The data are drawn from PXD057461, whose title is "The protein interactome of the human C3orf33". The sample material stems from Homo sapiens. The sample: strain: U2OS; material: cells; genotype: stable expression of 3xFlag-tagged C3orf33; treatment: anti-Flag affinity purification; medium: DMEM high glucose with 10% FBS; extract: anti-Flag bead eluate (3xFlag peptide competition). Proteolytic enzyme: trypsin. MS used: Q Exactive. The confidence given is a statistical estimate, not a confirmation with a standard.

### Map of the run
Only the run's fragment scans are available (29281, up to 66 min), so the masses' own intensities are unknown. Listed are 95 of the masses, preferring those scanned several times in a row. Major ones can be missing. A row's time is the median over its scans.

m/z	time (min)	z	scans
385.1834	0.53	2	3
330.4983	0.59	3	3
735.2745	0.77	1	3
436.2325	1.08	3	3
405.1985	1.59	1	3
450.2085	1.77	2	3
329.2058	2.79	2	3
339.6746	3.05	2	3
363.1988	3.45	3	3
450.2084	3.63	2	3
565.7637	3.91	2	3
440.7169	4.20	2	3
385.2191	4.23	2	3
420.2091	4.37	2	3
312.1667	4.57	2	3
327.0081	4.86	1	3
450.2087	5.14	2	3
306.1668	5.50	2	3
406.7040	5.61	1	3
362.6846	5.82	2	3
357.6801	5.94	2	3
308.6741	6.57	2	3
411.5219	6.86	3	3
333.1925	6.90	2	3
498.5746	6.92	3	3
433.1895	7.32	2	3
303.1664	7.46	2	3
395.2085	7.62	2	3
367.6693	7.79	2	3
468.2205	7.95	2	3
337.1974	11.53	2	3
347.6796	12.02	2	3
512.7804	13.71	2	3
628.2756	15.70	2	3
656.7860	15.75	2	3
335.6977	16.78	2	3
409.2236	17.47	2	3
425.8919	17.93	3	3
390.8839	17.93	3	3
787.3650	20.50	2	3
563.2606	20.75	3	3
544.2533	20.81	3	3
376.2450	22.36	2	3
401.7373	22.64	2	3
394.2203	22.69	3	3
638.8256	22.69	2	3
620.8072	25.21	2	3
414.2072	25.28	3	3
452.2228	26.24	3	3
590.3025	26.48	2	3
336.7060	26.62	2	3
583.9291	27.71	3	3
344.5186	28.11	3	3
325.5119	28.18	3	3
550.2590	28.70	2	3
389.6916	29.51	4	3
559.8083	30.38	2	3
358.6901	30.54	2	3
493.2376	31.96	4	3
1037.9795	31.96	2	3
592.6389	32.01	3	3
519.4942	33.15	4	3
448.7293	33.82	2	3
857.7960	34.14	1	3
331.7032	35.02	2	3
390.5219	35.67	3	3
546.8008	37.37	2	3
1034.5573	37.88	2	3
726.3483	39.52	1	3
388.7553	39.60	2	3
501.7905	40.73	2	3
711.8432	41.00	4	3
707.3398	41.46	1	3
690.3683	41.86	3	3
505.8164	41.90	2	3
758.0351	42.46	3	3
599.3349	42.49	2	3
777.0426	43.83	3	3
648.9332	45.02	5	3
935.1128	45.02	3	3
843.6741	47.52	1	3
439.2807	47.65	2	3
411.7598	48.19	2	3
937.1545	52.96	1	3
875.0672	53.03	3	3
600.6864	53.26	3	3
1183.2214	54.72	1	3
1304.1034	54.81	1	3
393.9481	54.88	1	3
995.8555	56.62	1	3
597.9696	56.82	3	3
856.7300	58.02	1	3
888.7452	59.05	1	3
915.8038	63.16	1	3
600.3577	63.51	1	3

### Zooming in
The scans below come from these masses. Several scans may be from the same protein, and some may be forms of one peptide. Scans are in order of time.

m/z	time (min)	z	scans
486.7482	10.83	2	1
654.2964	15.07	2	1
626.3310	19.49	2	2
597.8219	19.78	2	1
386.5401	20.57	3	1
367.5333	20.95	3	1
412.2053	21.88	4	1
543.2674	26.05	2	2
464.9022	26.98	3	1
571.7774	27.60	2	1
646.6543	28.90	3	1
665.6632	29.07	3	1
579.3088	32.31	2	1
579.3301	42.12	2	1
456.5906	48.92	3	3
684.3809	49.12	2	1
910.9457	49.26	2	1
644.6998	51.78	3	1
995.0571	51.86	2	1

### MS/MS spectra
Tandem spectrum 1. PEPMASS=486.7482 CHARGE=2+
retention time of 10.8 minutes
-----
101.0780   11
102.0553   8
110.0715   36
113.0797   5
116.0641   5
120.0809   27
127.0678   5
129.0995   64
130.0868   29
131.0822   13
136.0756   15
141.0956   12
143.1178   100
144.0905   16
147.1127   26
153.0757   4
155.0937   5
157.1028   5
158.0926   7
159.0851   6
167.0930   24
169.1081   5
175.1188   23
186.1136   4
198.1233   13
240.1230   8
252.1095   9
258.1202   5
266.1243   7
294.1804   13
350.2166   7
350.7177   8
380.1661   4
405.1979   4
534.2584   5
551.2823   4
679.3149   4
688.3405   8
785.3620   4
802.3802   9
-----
Possible sequences:
- (cam)-LNHQEFK (highly likely, 90%)
Protein: Spectrin alpha chain, non-erythrocytic 1 (SPTAN1, Q13813)
Fragment matches: imm E = 102.0553 | imm H = 110.0715 | imm F = 120.0809 | y(1)-NH3 = 130.0868 | a(1) = 143.1178 | y(1) = 147.1127 | internal NH = 252.1095 | internal HQ = 266.1243 | y(2) = 294.1804 | internal NHQ = 380.1661 | y(4)-NH3 = 534.2584 | y(4) = 551.2823 | b(5) = 679.3149 | y(5) = 688.3405 | y(6)-NH3 = 785.3620 | y(6) = 802.3802

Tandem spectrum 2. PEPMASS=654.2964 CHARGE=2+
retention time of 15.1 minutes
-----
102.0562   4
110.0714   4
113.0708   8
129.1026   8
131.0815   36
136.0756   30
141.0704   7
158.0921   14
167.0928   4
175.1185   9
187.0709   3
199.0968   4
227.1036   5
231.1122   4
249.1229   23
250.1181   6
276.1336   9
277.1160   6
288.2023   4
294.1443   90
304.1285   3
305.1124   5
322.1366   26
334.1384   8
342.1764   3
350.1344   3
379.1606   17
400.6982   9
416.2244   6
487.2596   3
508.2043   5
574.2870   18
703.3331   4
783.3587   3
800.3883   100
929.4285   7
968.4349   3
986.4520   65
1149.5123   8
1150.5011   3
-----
Possible sequences:
- (cam)-TYGEPESAGPSR (more likely than not, 75%)
Protein: Emerin (EMD, P50402), if the peptide is right
Fragment matches: imm E = 102.0562 | a(1) = 131.0815 | imm Y = 136.0756 | y(1)-NH3 = 158.0921 | y(1) = 175.1185 | internal GE = 187.0709 | internal EP = 227.1036 | a(2) = 294.1443 | b(2)-H2O = 304.1285 | b(2) = 322.1366 | y(3)-NH3 = 342.1764 | internal YGE = 350.1344 | b(3) = 379.1606 | y(8)^2 = 400.6982 | y(4) = 416.2244 | y(5) = 487.2596 | b(4) = 508.2043 | y(6) = 574.2870 | y(7) = 703.3331 | y(8)-NH3 = 783.3587 | y(8) = 800.3883 | y(9) = 929.4285 | y(10)-H2O = 968.4349 | y(10) = 986.4520 | y(11) = 1149.5123

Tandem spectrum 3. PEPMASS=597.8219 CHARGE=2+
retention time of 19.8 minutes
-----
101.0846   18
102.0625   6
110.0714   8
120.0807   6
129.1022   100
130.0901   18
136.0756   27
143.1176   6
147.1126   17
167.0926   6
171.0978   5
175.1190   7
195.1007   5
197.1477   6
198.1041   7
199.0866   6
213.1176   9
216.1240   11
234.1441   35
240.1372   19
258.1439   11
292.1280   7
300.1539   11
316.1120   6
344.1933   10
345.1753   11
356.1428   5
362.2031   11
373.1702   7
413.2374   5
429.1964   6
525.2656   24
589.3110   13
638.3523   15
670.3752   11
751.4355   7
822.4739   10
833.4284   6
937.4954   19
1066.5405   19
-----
Possible sequences:
- KEDALLYQSK (almost certain, 99%)
Protein: Emerin (EMD, P50402)
Fragment matches: y(1)-H2O = 129.1022 | imm Y = 136.0756 | y(1) = 147.1126 | y(2) = 234.1441 | b(2) = 258.1439 | internal YQ = 292.1280 | internal DAL = 300.1539 | internal EDA = 316.1120 | y(3)-H2O = 344.1933 | a(3) = 345.1753 | b(3)-NH3 = 356.1428 | y(3) = 362.2031 | b(3) = 373.1702 | internal DALL = 413.2374 | internal EDAL = 429.1964 | y(4) = 525.2656 | precursor-NH3^2 = 589.3110 | y(5) = 638.3523 | b(6) = 670.3752 | y(6) = 751.4355 | y(7) = 822.4739 | y(8) = 937.4954 | y(9) = 1066.5405

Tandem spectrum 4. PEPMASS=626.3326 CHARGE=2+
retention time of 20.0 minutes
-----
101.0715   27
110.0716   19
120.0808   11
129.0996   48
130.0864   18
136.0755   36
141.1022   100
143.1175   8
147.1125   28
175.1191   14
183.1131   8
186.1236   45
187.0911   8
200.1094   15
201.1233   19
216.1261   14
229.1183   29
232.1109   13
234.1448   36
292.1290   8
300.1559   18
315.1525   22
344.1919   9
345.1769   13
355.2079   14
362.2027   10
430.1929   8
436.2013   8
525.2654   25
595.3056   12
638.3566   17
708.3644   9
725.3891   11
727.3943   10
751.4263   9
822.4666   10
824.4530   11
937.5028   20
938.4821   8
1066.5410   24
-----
Against scan 3, the neutral mass is about 57.02 Da heavier. Shared peaks include scan 3's y(1), y(2), y(3), y(4), y(7), y(8) and y(9). Moved by the same mass: that scan's b(3) to 430.1929, b(6) to 727.3943.
Possible sequences:
- (cam)-KEDALLYQSK (highly likely, 85%)
- K(cam)EDALLYQSK (less likely, 5%)
The fragments leave the site open.
Protein: Emerin (EMD, P50402)
Fragment matches, taking the likeliest candidate: imm Q = 101.0715 | y(1)-NH3 = 130.0864 | imm Y = 136.0755 | y(1) = 147.1125 | b(1) = 186.1236 | y(2) = 234.1448 | internal YQ = 292.1290 | internal DAL = 300.1559 | y(3)-H2O = 344.1919 | y(3)-NH3 = 345.1769 | y(3) = 362.2027 | b(3) = 430.1929 | y(4) = 525.2654 | b(6) = 727.3943 | y(7) = 822.4666 | y(8) = 937.5028 | y(9) = 1066.5410

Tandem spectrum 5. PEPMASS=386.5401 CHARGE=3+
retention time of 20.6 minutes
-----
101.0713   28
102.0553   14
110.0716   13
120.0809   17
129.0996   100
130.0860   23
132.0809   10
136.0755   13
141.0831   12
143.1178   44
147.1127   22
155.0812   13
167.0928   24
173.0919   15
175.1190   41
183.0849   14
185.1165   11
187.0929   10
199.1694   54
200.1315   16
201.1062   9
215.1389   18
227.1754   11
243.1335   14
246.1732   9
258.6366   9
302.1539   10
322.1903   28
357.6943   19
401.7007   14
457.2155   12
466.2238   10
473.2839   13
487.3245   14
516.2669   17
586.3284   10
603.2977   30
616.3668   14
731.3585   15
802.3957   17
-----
Possible sequences:
- LLEAQSH(cam)FR (highly likely, 90%)
Protein: Spectrin alpha chain, non-erythrocytic 1 (SPTAN1, Q13813)
Fragment matches: imm Q = 101.0713 | imm E = 102.0553 | imm H = 110.0716 | imm F = 120.0809 | y(1) = 175.1190 | b(2) = 227.1754 | y(3)^2 = 258.6366 | y(4)^2 = 302.1539 | y(2) = 322.1903 | y(6)^2 = 401.7007 | y(7)-H2O^2 = 457.2155 | y(7)^2 = 466.2238 | y(3) = 516.2669 | y(4) = 603.2977 | y(5) = 731.3585 | y(6) = 802.3957

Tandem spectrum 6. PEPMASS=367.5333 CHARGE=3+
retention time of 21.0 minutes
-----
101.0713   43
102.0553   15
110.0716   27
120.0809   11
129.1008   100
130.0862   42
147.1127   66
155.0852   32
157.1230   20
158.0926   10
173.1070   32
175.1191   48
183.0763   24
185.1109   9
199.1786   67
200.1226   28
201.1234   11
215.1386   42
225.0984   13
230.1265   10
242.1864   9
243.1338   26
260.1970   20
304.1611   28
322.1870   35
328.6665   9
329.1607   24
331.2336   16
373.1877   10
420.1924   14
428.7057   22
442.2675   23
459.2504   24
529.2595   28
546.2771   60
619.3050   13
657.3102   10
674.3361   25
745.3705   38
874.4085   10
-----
Against scan 5, this peptide measures about 57.02 Da lighter. Shared peaks include scan 5's y(1) and y(2). Moved by the same mass, divided by the ion's charge: scan 5's y(3) to 459.2504, y(3)^2 to 230.1265, y(4) to 546.2771, y(5) to 674.3361, y(6) to 745.3705.
Possible sequences:
- LLEAQSHFR (almost certain, 99%)
Protein: Spectrin alpha chain, non-erythrocytic 1 (SPTAN1, Q13813)
Fragment matches: imm Q = 101.0713 | imm E = 102.0553 | imm H = 110.0716 | imm F = 120.0809 | y(1)-NH3 = 158.0926 | y(1) = 175.1191 | a(2) = 199.1786 | internal LE-CO = 215.1386 | internal SH = 225.0984 | y(3)^2 = 230.1265 | internal LE = 243.1338 | y(2) = 322.1870 | y(5)-H2O^2 = 328.6665 | y(5)-NH3^2 = 329.1607 | y(6)^2 = 373.1877 | y(7)-H2O^2 = 428.7057 | y(3) = 459.2504 | y(4)-NH3 = 529.2595 | y(4) = 546.2771 | y(5)-NH3 = 657.3102 | y(5) = 674.3361 | y(6) = 745.3705 | y(7) = 874.4085

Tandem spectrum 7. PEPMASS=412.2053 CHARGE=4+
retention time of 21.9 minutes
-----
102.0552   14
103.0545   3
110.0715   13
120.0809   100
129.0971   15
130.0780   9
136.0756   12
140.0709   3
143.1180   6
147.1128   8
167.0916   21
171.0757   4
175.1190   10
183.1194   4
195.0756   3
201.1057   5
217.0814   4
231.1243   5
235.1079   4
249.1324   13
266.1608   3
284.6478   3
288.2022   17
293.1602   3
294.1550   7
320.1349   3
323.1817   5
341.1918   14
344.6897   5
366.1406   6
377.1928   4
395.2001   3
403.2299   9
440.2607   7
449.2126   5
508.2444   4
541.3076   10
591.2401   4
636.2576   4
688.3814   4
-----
Possible sequences:
- KHEAFETDFTVH(cam)K (highly likely, 90%)
Protein: Spectrin alpha chain, non-erythrocytic 1 (SPTAN1, Q13813)
Fragment matches: imm E = 102.0552 | imm H = 110.0715 | imm F = 120.0809 | y(1) = 147.1128 | internal TD = 217.0814 | b(2)-NH3 = 249.1324 | b(2) = 266.1608 | internal VH(cam) = 294.1550 | y(2)-H2O = 323.1817 | y(2) = 341.1918 | y(5)^2 = 344.6897 | b(3)-H2O = 377.1928 | b(3) = 395.2001 | y(3) = 440.2607 | b(4)-NH3 = 449.2126 | y(8)-H2O^2 = 508.2444 | y(4) = 541.3076 | y(5) = 688.3814

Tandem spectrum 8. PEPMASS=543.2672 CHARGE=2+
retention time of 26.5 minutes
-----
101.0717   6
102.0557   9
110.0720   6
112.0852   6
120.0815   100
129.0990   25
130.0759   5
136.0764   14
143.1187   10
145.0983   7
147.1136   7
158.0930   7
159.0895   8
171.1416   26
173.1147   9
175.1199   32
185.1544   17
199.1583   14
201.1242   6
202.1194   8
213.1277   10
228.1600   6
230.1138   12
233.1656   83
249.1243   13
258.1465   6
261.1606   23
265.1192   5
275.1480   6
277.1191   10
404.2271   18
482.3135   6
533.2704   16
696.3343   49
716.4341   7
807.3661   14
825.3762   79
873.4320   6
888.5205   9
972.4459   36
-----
Possible sequences:
- IFEYETQR (almost certain, 99%)
Protein: Emerin (EMD, P50402)
Fragment matches: imm Q = 101.0717 | imm E = 102.0557 | imm F = 120.0815 | imm Y = 136.0764 | y(1)-NH3 = 158.0930 | y(1) = 175.1199 | internal TQ-CO = 202.1194 | internal TQ = 230.1138 | a(2) = 233.1656 | internal FE-CO = 249.1243 | b(2) = 261.1606 | internal FE = 277.1191 | y(3) = 404.2271 | y(4) = 533.2704 | y(5) = 696.3343 | y(6)-H2O = 807.3661 | y(6) = 825.3762 | y(7) = 972.4459

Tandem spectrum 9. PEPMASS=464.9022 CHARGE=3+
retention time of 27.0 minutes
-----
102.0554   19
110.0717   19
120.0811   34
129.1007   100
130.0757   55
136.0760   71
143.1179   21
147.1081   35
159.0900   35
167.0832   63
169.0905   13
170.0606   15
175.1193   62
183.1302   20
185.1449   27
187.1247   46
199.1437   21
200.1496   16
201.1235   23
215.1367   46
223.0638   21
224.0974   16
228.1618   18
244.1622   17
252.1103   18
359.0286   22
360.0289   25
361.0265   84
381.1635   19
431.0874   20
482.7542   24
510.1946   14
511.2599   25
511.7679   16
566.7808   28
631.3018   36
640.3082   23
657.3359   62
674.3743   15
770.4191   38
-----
Possible sequences:
- IEEGH(cam)IGVYYR (more likely than not, 70%)
- (cam)-IEEGHIGVYYR (less likely, 15%)
The fragments leave the site open.
Protein: Erlin-2 (ERLIN2, O94905)
Fragment matches, taking the likeliest candidate: imm E = 102.0554 | imm H = 110.0717 | imm Y = 136.0760 | y(1) = 175.1193 | a(2) = 215.1367 | y(7)^2 = 482.7542 | internal EEGH(cam) = 510.1946 | y(8)^2 = 511.2599 | y(9)-H2O^2 = 566.7808 | y(10)-H2O^2 = 631.3018 | y(10)^2 = 640.3082 | y(5) = 657.3359 | y(6) = 770.4191

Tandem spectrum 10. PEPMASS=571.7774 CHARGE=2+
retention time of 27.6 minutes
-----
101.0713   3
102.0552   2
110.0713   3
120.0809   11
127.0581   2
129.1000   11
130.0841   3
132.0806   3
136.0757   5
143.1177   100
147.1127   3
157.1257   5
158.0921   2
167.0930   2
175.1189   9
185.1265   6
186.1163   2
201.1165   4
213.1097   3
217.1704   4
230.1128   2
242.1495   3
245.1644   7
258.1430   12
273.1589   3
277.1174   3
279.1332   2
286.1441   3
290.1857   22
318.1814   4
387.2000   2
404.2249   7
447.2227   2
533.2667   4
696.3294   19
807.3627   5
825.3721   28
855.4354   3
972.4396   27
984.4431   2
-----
Relative to scan 8, this peptide measures about 57.02 Da heavier. The peaks in common include scan 8's y(1), y(3), y(4), y(5), y(6) and y(7). Shifted by that mass: scan 8's b(2) to 318.1814.
Possible sequences:
- (cam)-IFEYETQR (highly likely, 85%)
Protein: Emerin (EMD, P50402)
Fragment matches: imm Q = 101.0713 | imm E = 102.0552 | imm F = 120.0809 | imm Y = 136.0757 | a(1) = 143.1177 | y(1)-NH3 = 158.0921 | y(1) = 175.1189 | internal TQ = 230.1128 | internal FE = 277.1174 | a(2) = 290.1857 | b(2) = 318.1814 | y(3)-NH3 = 387.2000 | y(3) = 404.2249 | b(3) = 447.2227 | y(4) = 533.2667 | y(5) = 696.3294 | y(6)-H2O = 807.3627 | y(6) = 825.3721 | y(7) = 972.4396

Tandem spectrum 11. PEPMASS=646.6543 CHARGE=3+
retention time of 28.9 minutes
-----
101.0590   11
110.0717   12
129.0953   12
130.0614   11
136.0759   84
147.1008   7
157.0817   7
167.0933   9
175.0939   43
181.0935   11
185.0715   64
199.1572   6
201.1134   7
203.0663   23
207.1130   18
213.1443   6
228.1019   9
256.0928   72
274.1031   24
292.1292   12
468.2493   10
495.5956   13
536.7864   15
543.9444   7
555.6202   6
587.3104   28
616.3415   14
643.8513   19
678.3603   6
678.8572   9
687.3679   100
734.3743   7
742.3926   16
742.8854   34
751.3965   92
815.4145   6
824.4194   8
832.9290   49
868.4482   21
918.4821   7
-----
Possible sequences:
- DSAYQSITHYRPVSASR (almost certain, 99%)
Protein: Emerin (EMD, P50402)
Fragment matches: imm H = 110.0717 | imm Y = 136.0759 | b(2) = 203.0663 | b(3)-H2O = 256.0928 | b(3) = 274.1031 | internal YQ = 292.1292 | y(9)^2 = 536.7864 | y(14)^3 = 555.6202 | y(10)^2 = 587.3104 | y(6) = 616.3415 | y(11)^2 = 643.8513 | y(12)-H2O^2 = 678.3603 | y(12)-NH3^2 = 678.8572 | y(12)^2 = 687.3679 | y(13)-H2O^2 = 742.3926 | y(13)-NH3^2 = 742.8854 | y(13)^2 = 751.3965 | y(14)-NH3^2 = 824.4194 | y(14)^2 = 832.9290 | y(15)^2 = 868.4482 | y(8)-NH3 = 918.4821

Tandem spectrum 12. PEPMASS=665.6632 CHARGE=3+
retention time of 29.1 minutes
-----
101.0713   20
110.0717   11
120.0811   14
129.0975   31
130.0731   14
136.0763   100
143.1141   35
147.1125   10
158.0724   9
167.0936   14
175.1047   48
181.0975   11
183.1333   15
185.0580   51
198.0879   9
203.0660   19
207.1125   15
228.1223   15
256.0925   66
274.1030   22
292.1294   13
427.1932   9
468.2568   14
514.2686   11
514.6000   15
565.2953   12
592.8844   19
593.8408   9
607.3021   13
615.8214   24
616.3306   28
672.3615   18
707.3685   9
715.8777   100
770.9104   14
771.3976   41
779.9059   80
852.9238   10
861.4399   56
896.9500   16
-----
Relative to scan 11, this peptide measures about 57.03 Da heavier. Recurring here: that scan's b(2) and b(3). Moved by the same mass, divided by the ion's charge: scan 11's y(9)^2 to 565.2953, y(10)^2 to 615.8214, y(11)^2 to 672.3615, y(12)^2 to 715.8777, y(13)^2 to 779.9059.
Possible sequences:
- DSAYQSITH(cam)YRPVSASR (highly likely, 90%)
Protein: Emerin (EMD, P50402)
Fragment matches: imm Q = 101.0713 | imm H = 110.0717 | imm Y = 136.0763 | b(2)-H2O = 185.0580 | b(2) = 203.0660 | b(3)-H2O = 256.0925 | b(3) = 274.1030 | internal YQ = 292.1294 | y(8)^2 = 468.2568 | y(9)^2 = 565.2953 | y(10)-NH3^2 = 607.3021 | y(10)^2 = 615.8214 | y(11)^2 = 672.3615 | y(12)-NH3^2 = 707.3685 | y(12)^2 = 715.8777 | y(13)-NH3^2 = 771.3976 | y(13)^2 = 779.9059 | y(14)-NH3^2 = 852.9238 | y(14)^2 = 861.4399 | y(15)^2 = 896.9500

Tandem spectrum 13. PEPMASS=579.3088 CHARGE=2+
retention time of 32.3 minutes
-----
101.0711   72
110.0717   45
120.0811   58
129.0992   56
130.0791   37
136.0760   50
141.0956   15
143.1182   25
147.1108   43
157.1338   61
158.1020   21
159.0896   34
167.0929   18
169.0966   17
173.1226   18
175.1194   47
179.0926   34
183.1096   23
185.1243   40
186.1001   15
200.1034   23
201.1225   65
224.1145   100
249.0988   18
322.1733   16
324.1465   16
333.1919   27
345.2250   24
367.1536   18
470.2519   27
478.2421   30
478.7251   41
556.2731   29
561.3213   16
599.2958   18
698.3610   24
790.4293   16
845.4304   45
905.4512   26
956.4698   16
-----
Possible sequences:
- LAQFVEHWK (almost certain, 99%)
Protein: Spectrin alpha chain, non-erythrocytic 1 (SPTAN1, Q13813)
Fragment matches: imm Q = 101.0711 | imm H = 110.0717 | imm F = 120.0811 | y(1) = 147.1108 | a(2) = 157.1338 | imm W = 159.0896 | y(2) = 333.1919 | y(3) = 470.2519 | y(7)-H2O^2 = 478.2421 | y(4) = 599.2958 | y(5) = 698.3610 | y(6) = 845.4304 | y(7)-NH3 = 956.4698

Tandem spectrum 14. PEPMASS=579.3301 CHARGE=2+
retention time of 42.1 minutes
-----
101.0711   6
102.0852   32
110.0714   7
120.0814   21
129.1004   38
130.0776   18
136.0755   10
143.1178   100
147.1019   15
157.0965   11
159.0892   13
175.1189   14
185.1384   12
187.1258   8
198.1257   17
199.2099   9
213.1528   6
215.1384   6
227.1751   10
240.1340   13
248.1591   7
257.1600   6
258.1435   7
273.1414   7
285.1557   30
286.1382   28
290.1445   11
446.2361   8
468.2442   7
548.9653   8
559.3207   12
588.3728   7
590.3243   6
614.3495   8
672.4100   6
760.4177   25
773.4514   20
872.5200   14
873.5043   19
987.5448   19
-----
Possible sequences:
- (cam)-LDVTILSPSR (highly likely, 85%)
Protein: Filamin-B (FLNB, O75369)
Fragment matches: a(1) = 143.1178 | y(1) = 175.1189 | a(2) = 258.1435 | b(2) = 286.1382 | y(4) = 446.2361 | b(4)-H2O = 468.2442 | y(5) = 559.3207 | y(6) = 672.4100 | y(7) = 773.4514 | y(8) = 872.5200 | y(9) = 987.5448

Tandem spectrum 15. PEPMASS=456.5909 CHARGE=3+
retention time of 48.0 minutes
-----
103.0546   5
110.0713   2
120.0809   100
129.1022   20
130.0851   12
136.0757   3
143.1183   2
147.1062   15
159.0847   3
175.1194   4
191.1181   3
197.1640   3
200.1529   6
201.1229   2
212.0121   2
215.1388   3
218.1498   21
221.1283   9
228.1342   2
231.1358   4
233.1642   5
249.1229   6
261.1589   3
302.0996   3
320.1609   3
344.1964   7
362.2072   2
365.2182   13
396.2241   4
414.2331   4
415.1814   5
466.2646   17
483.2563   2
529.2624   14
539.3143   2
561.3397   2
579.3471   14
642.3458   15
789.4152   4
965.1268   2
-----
Possible sequences:
- (cam)-KVEDLFLTFAK (less likely, 35%)
- KVE(cam)DLFLTFAK (less likely, 35%)
The fragments leave the site open.
Protein: Spectrin alpha chain, non-erythrocytic 1 (SPTAN1, Q13813), if the peptide is right
Fragment matches, taking the likeliest candidate: imm F = 120.0809 | y(1)-H2O = 129.1022 | y(1)-NH3 = 130.0851 | y(2)-NH3 = 201.1229 | internal LT = 215.1388 | y(2) = 218.1498 | internal TF-CO = 221.1283 | internal LF-CO = 233.1642 | internal TF = 249.1229 | internal LF = 261.1589 | internal TFA = 320.1609 | internal FLT-H2O = 344.1964 | internal FLT = 362.2072 | y(3) = 365.2182 | b(3)-H2O = 396.2241 | b(3) = 414.2331 | y(4) = 466.2646 | b(4) = 529.2624 | y(5)-H2O = 561.3397 | y(5) = 579.3471 | b(5) = 642.3458 | b(6) = 789.4152

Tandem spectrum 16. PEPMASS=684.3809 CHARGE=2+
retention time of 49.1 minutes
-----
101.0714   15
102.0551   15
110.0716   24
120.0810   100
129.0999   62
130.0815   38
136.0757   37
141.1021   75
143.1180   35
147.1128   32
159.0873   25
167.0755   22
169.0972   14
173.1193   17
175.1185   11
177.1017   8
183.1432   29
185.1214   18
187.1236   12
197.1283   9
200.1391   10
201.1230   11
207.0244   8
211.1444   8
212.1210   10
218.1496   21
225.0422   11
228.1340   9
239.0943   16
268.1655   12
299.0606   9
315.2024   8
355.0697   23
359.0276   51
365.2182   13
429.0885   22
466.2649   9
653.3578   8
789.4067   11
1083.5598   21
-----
Possible sequences:
- (cam)-KVEDLFLTFAK (less likely, 30%)
- K(cam)VEDLFLTFAK (less likely, 20%)
- KVE(cam)DLFLTFAK (less likely, 15%)
- KVED(cam)LFLTFAK (less likely, 5%)
The fragments leave the site open.
Protein: Spectrin alpha chain, non-erythrocytic 1 (SPTAN1, Q13813), if the peptide is right
Fragment matches, taking the likeliest candidate: imm E = 102.0551 | imm F = 120.0810 | y(1) = 147.1128 | y(2)-H2O = 200.1391 | y(2)-NH3 = 201.1230 | y(2) = 218.1496 | b(2)-NH3 = 268.1655 | y(3) = 365.2182 | y(4) = 466.2649 | b(6) = 789.4067 | y(9) = 1083.5598

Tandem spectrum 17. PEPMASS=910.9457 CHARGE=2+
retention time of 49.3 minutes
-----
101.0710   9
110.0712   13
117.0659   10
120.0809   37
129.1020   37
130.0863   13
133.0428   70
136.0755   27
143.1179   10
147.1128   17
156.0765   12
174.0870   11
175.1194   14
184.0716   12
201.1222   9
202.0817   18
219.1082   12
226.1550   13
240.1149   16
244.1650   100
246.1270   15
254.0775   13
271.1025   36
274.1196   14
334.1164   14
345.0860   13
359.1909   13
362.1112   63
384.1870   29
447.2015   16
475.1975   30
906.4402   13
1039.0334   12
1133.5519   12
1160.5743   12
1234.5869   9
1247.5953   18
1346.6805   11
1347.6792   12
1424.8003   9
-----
Possible sequences:
- (cam)-SGC(cam)IVNNLAEFTVDPK (about even, 40%)
Protein: Filamin-B (FLNB, O75369), if the peptide is right
Fragment matches: a(1) = 117.0659 | imm F = 120.0809 | y(1)-H2O = 129.1020 | y(1)-NH3 = 130.0863 | imm C(cam) = 133.0428 | y(1) = 147.1128 | a(2) = 174.0870 | b(2)-H2O = 184.0716 | internal TV = 201.1222 | b(2) = 202.0817 | y(2)-H2O = 226.1550 | y(2) = 244.1650 | internal C(cam)I-CO = 246.1270 | internal C(cam)I = 274.1196 | a(3) = 334.1164 | y(3) = 359.1909 | b(3) = 362.1112 | a(4) = 447.2015 | b(4) = 475.1975 | y(8) = 906.4402 | y(12) = 1346.6805 | y(12) iso1 = 1347.6792

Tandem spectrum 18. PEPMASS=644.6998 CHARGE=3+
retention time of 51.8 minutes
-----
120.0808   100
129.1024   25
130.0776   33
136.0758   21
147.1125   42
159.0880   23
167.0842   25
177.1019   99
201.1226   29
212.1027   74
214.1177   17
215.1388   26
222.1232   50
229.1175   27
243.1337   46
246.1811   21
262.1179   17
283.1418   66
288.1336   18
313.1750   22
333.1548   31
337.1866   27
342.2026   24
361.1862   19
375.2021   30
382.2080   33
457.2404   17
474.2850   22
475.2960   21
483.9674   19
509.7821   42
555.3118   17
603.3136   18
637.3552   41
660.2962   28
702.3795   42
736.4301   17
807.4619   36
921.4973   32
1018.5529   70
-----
Possible sequences:
- IEVVNFLVPNAVYDIVK (almost certain, 99%)
Protein: Erlin-2 (ERLIN2, O94905)
Fragment matches: imm F = 120.0808 | y(1)-H2O = 129.1024 | imm Y = 136.0758 | y(1) = 147.1125 | internal EV-CO = 201.1226 | internal PN = 212.1027 | internal VN = 214.1177 | a(2) = 215.1388 | internal EV = 229.1175 | b(2) = 243.1337 | y(2) = 246.1811 | internal NF = 262.1179 | internal PNA = 283.1418 | b(3) = 342.2026 | internal VNF = 361.1862 | internal NFL = 375.2021 | internal VPNA = 382.2080 | y(4) = 474.2850 | y(9)^2 = 509.7821 | b(5) = 555.3118 | y(5) = 637.3552 | internal PNAVYD = 660.2962 | b(6) = 702.3795 | y(6) = 736.4301 | y(7) = 807.4619 | y(8) = 921.4973 | y(9) = 1018.5529

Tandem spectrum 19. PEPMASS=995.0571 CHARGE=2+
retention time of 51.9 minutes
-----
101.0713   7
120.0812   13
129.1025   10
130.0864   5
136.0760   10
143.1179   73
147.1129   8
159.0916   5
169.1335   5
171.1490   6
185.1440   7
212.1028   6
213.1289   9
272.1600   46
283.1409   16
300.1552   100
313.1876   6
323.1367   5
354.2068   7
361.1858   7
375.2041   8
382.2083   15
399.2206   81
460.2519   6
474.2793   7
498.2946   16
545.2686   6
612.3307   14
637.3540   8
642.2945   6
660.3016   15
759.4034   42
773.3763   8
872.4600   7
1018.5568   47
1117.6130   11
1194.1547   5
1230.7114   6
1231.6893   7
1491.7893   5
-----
Relative to scan 18, the neutral mass is about 57.02 Da heavier. Shared peaks include that scan's y(1), y(5) and y(9). Moved by the same mass: that scan's b(2) to 300.1552, b(3) to 399.2206, b(5) to 612.3307, b(6) to 759.4034.
Possible sequences:
- (cam)-IEVVNFLVPNAVYDIVK (more likely than not, 75%)
Protein: Erlin-2 (ERLIN2, O94905), if the peptide is right
Fragment matches: imm F = 120.0812 | y(1)-H2O = 129.1025 | y(1)-NH3 = 130.0864 | imm Y = 136.0760 | a(1) = 143.1179 | y(1) = 147.1129 | internal PN = 212.1028 | a(2) = 272.1600 | internal PNA = 283.1409 | b(2) = 300.1552 | internal VVN = 313.1876 | internal VNF = 361.1858 | internal NFL = 375.2041 | internal VPNA = 382.2083 | b(3) = 399.2206 | internal VVNF = 460.2519 | b(4) = 498.2946 | internal PNAVY = 545.2686 | b(5) = 612.3307 | y(5) = 637.3540 | internal PNAVYD = 660.3016 | b(6) = 759.4034 | y(9) = 1018.5568 | y(10) = 1117.6130 | y(11) = 1230.7114

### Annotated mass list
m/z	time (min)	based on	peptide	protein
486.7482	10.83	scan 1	(cam)-LNHQEFK	SPTAN1
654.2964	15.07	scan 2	(cam)-TYGEPESAGPSR (uncertain)	EMD, if the peptide is right
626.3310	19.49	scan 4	(cam)-KEDALLYQSK (site uncertain)	EMD
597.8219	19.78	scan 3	KEDALLYQSK	EMD
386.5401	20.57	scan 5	LLEAQSH(cam)FR	SPTAN1
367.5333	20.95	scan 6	LLEAQSHFR	SPTAN1
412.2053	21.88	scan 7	KHEAFETDFTVH(cam)K	SPTAN1
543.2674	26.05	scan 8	IFEYETQR	EMD
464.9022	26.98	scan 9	IEEGH(cam)IGVYYR (site uncertain)	ERLIN2
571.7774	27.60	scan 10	(cam)-IFEYETQR	EMD
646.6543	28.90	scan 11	DSAYQSITHYRPVSASR	EMD
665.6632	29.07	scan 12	DSAYQSITH(cam)YRPVSASR	EMD
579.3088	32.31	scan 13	LAQFVEHWK	SPTAN1
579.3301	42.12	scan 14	(cam)-LDVTILSPSR	FLNB
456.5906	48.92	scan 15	(cam)-KVEDLFLTFAK (only a guess)	SPTAN1, if the peptide is right
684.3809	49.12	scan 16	(cam)-KVEDLFLTFAK (only a guess)	SPTAN1, if the peptide is right
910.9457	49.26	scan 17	(cam)-SGC(cam)IVNNLAEFTVDPK (only a guess)	FLNB, if the peptide is right
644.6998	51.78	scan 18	IEVVNFLVPNAVYDIVK	ERLIN2
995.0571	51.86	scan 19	(cam)-IEVVNFLVPNAVYDIVK (uncertain)	ERLIN2, if the peptide is right

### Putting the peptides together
- Scans 1, 5, 6, 7 and 13: 4 peptides of Spectrin alpha chain, non-erythrocytic 1 (SPTAN1, Q13813). These scans cover residues 1845-1853, 1911-1923, 2079-2087 and 2343-2349 of its 2472 residues. Scans 15 and 16 may belong here too.
- Scans 3, 4, 8, 10, 11 and 12: 3 peptides of Emerin (EMD, P50402). These scans cover residues 38-45, 79-88 and 158-174 of its 254 residues. Scan 2 may belong here too.
- Scans 9 and 18: 2 peptides of Erlin-2 (ERLIN2, O94905). These scans cover residues 26-36 and 89-105 of its 339 residues. Scan 19 may belong here too.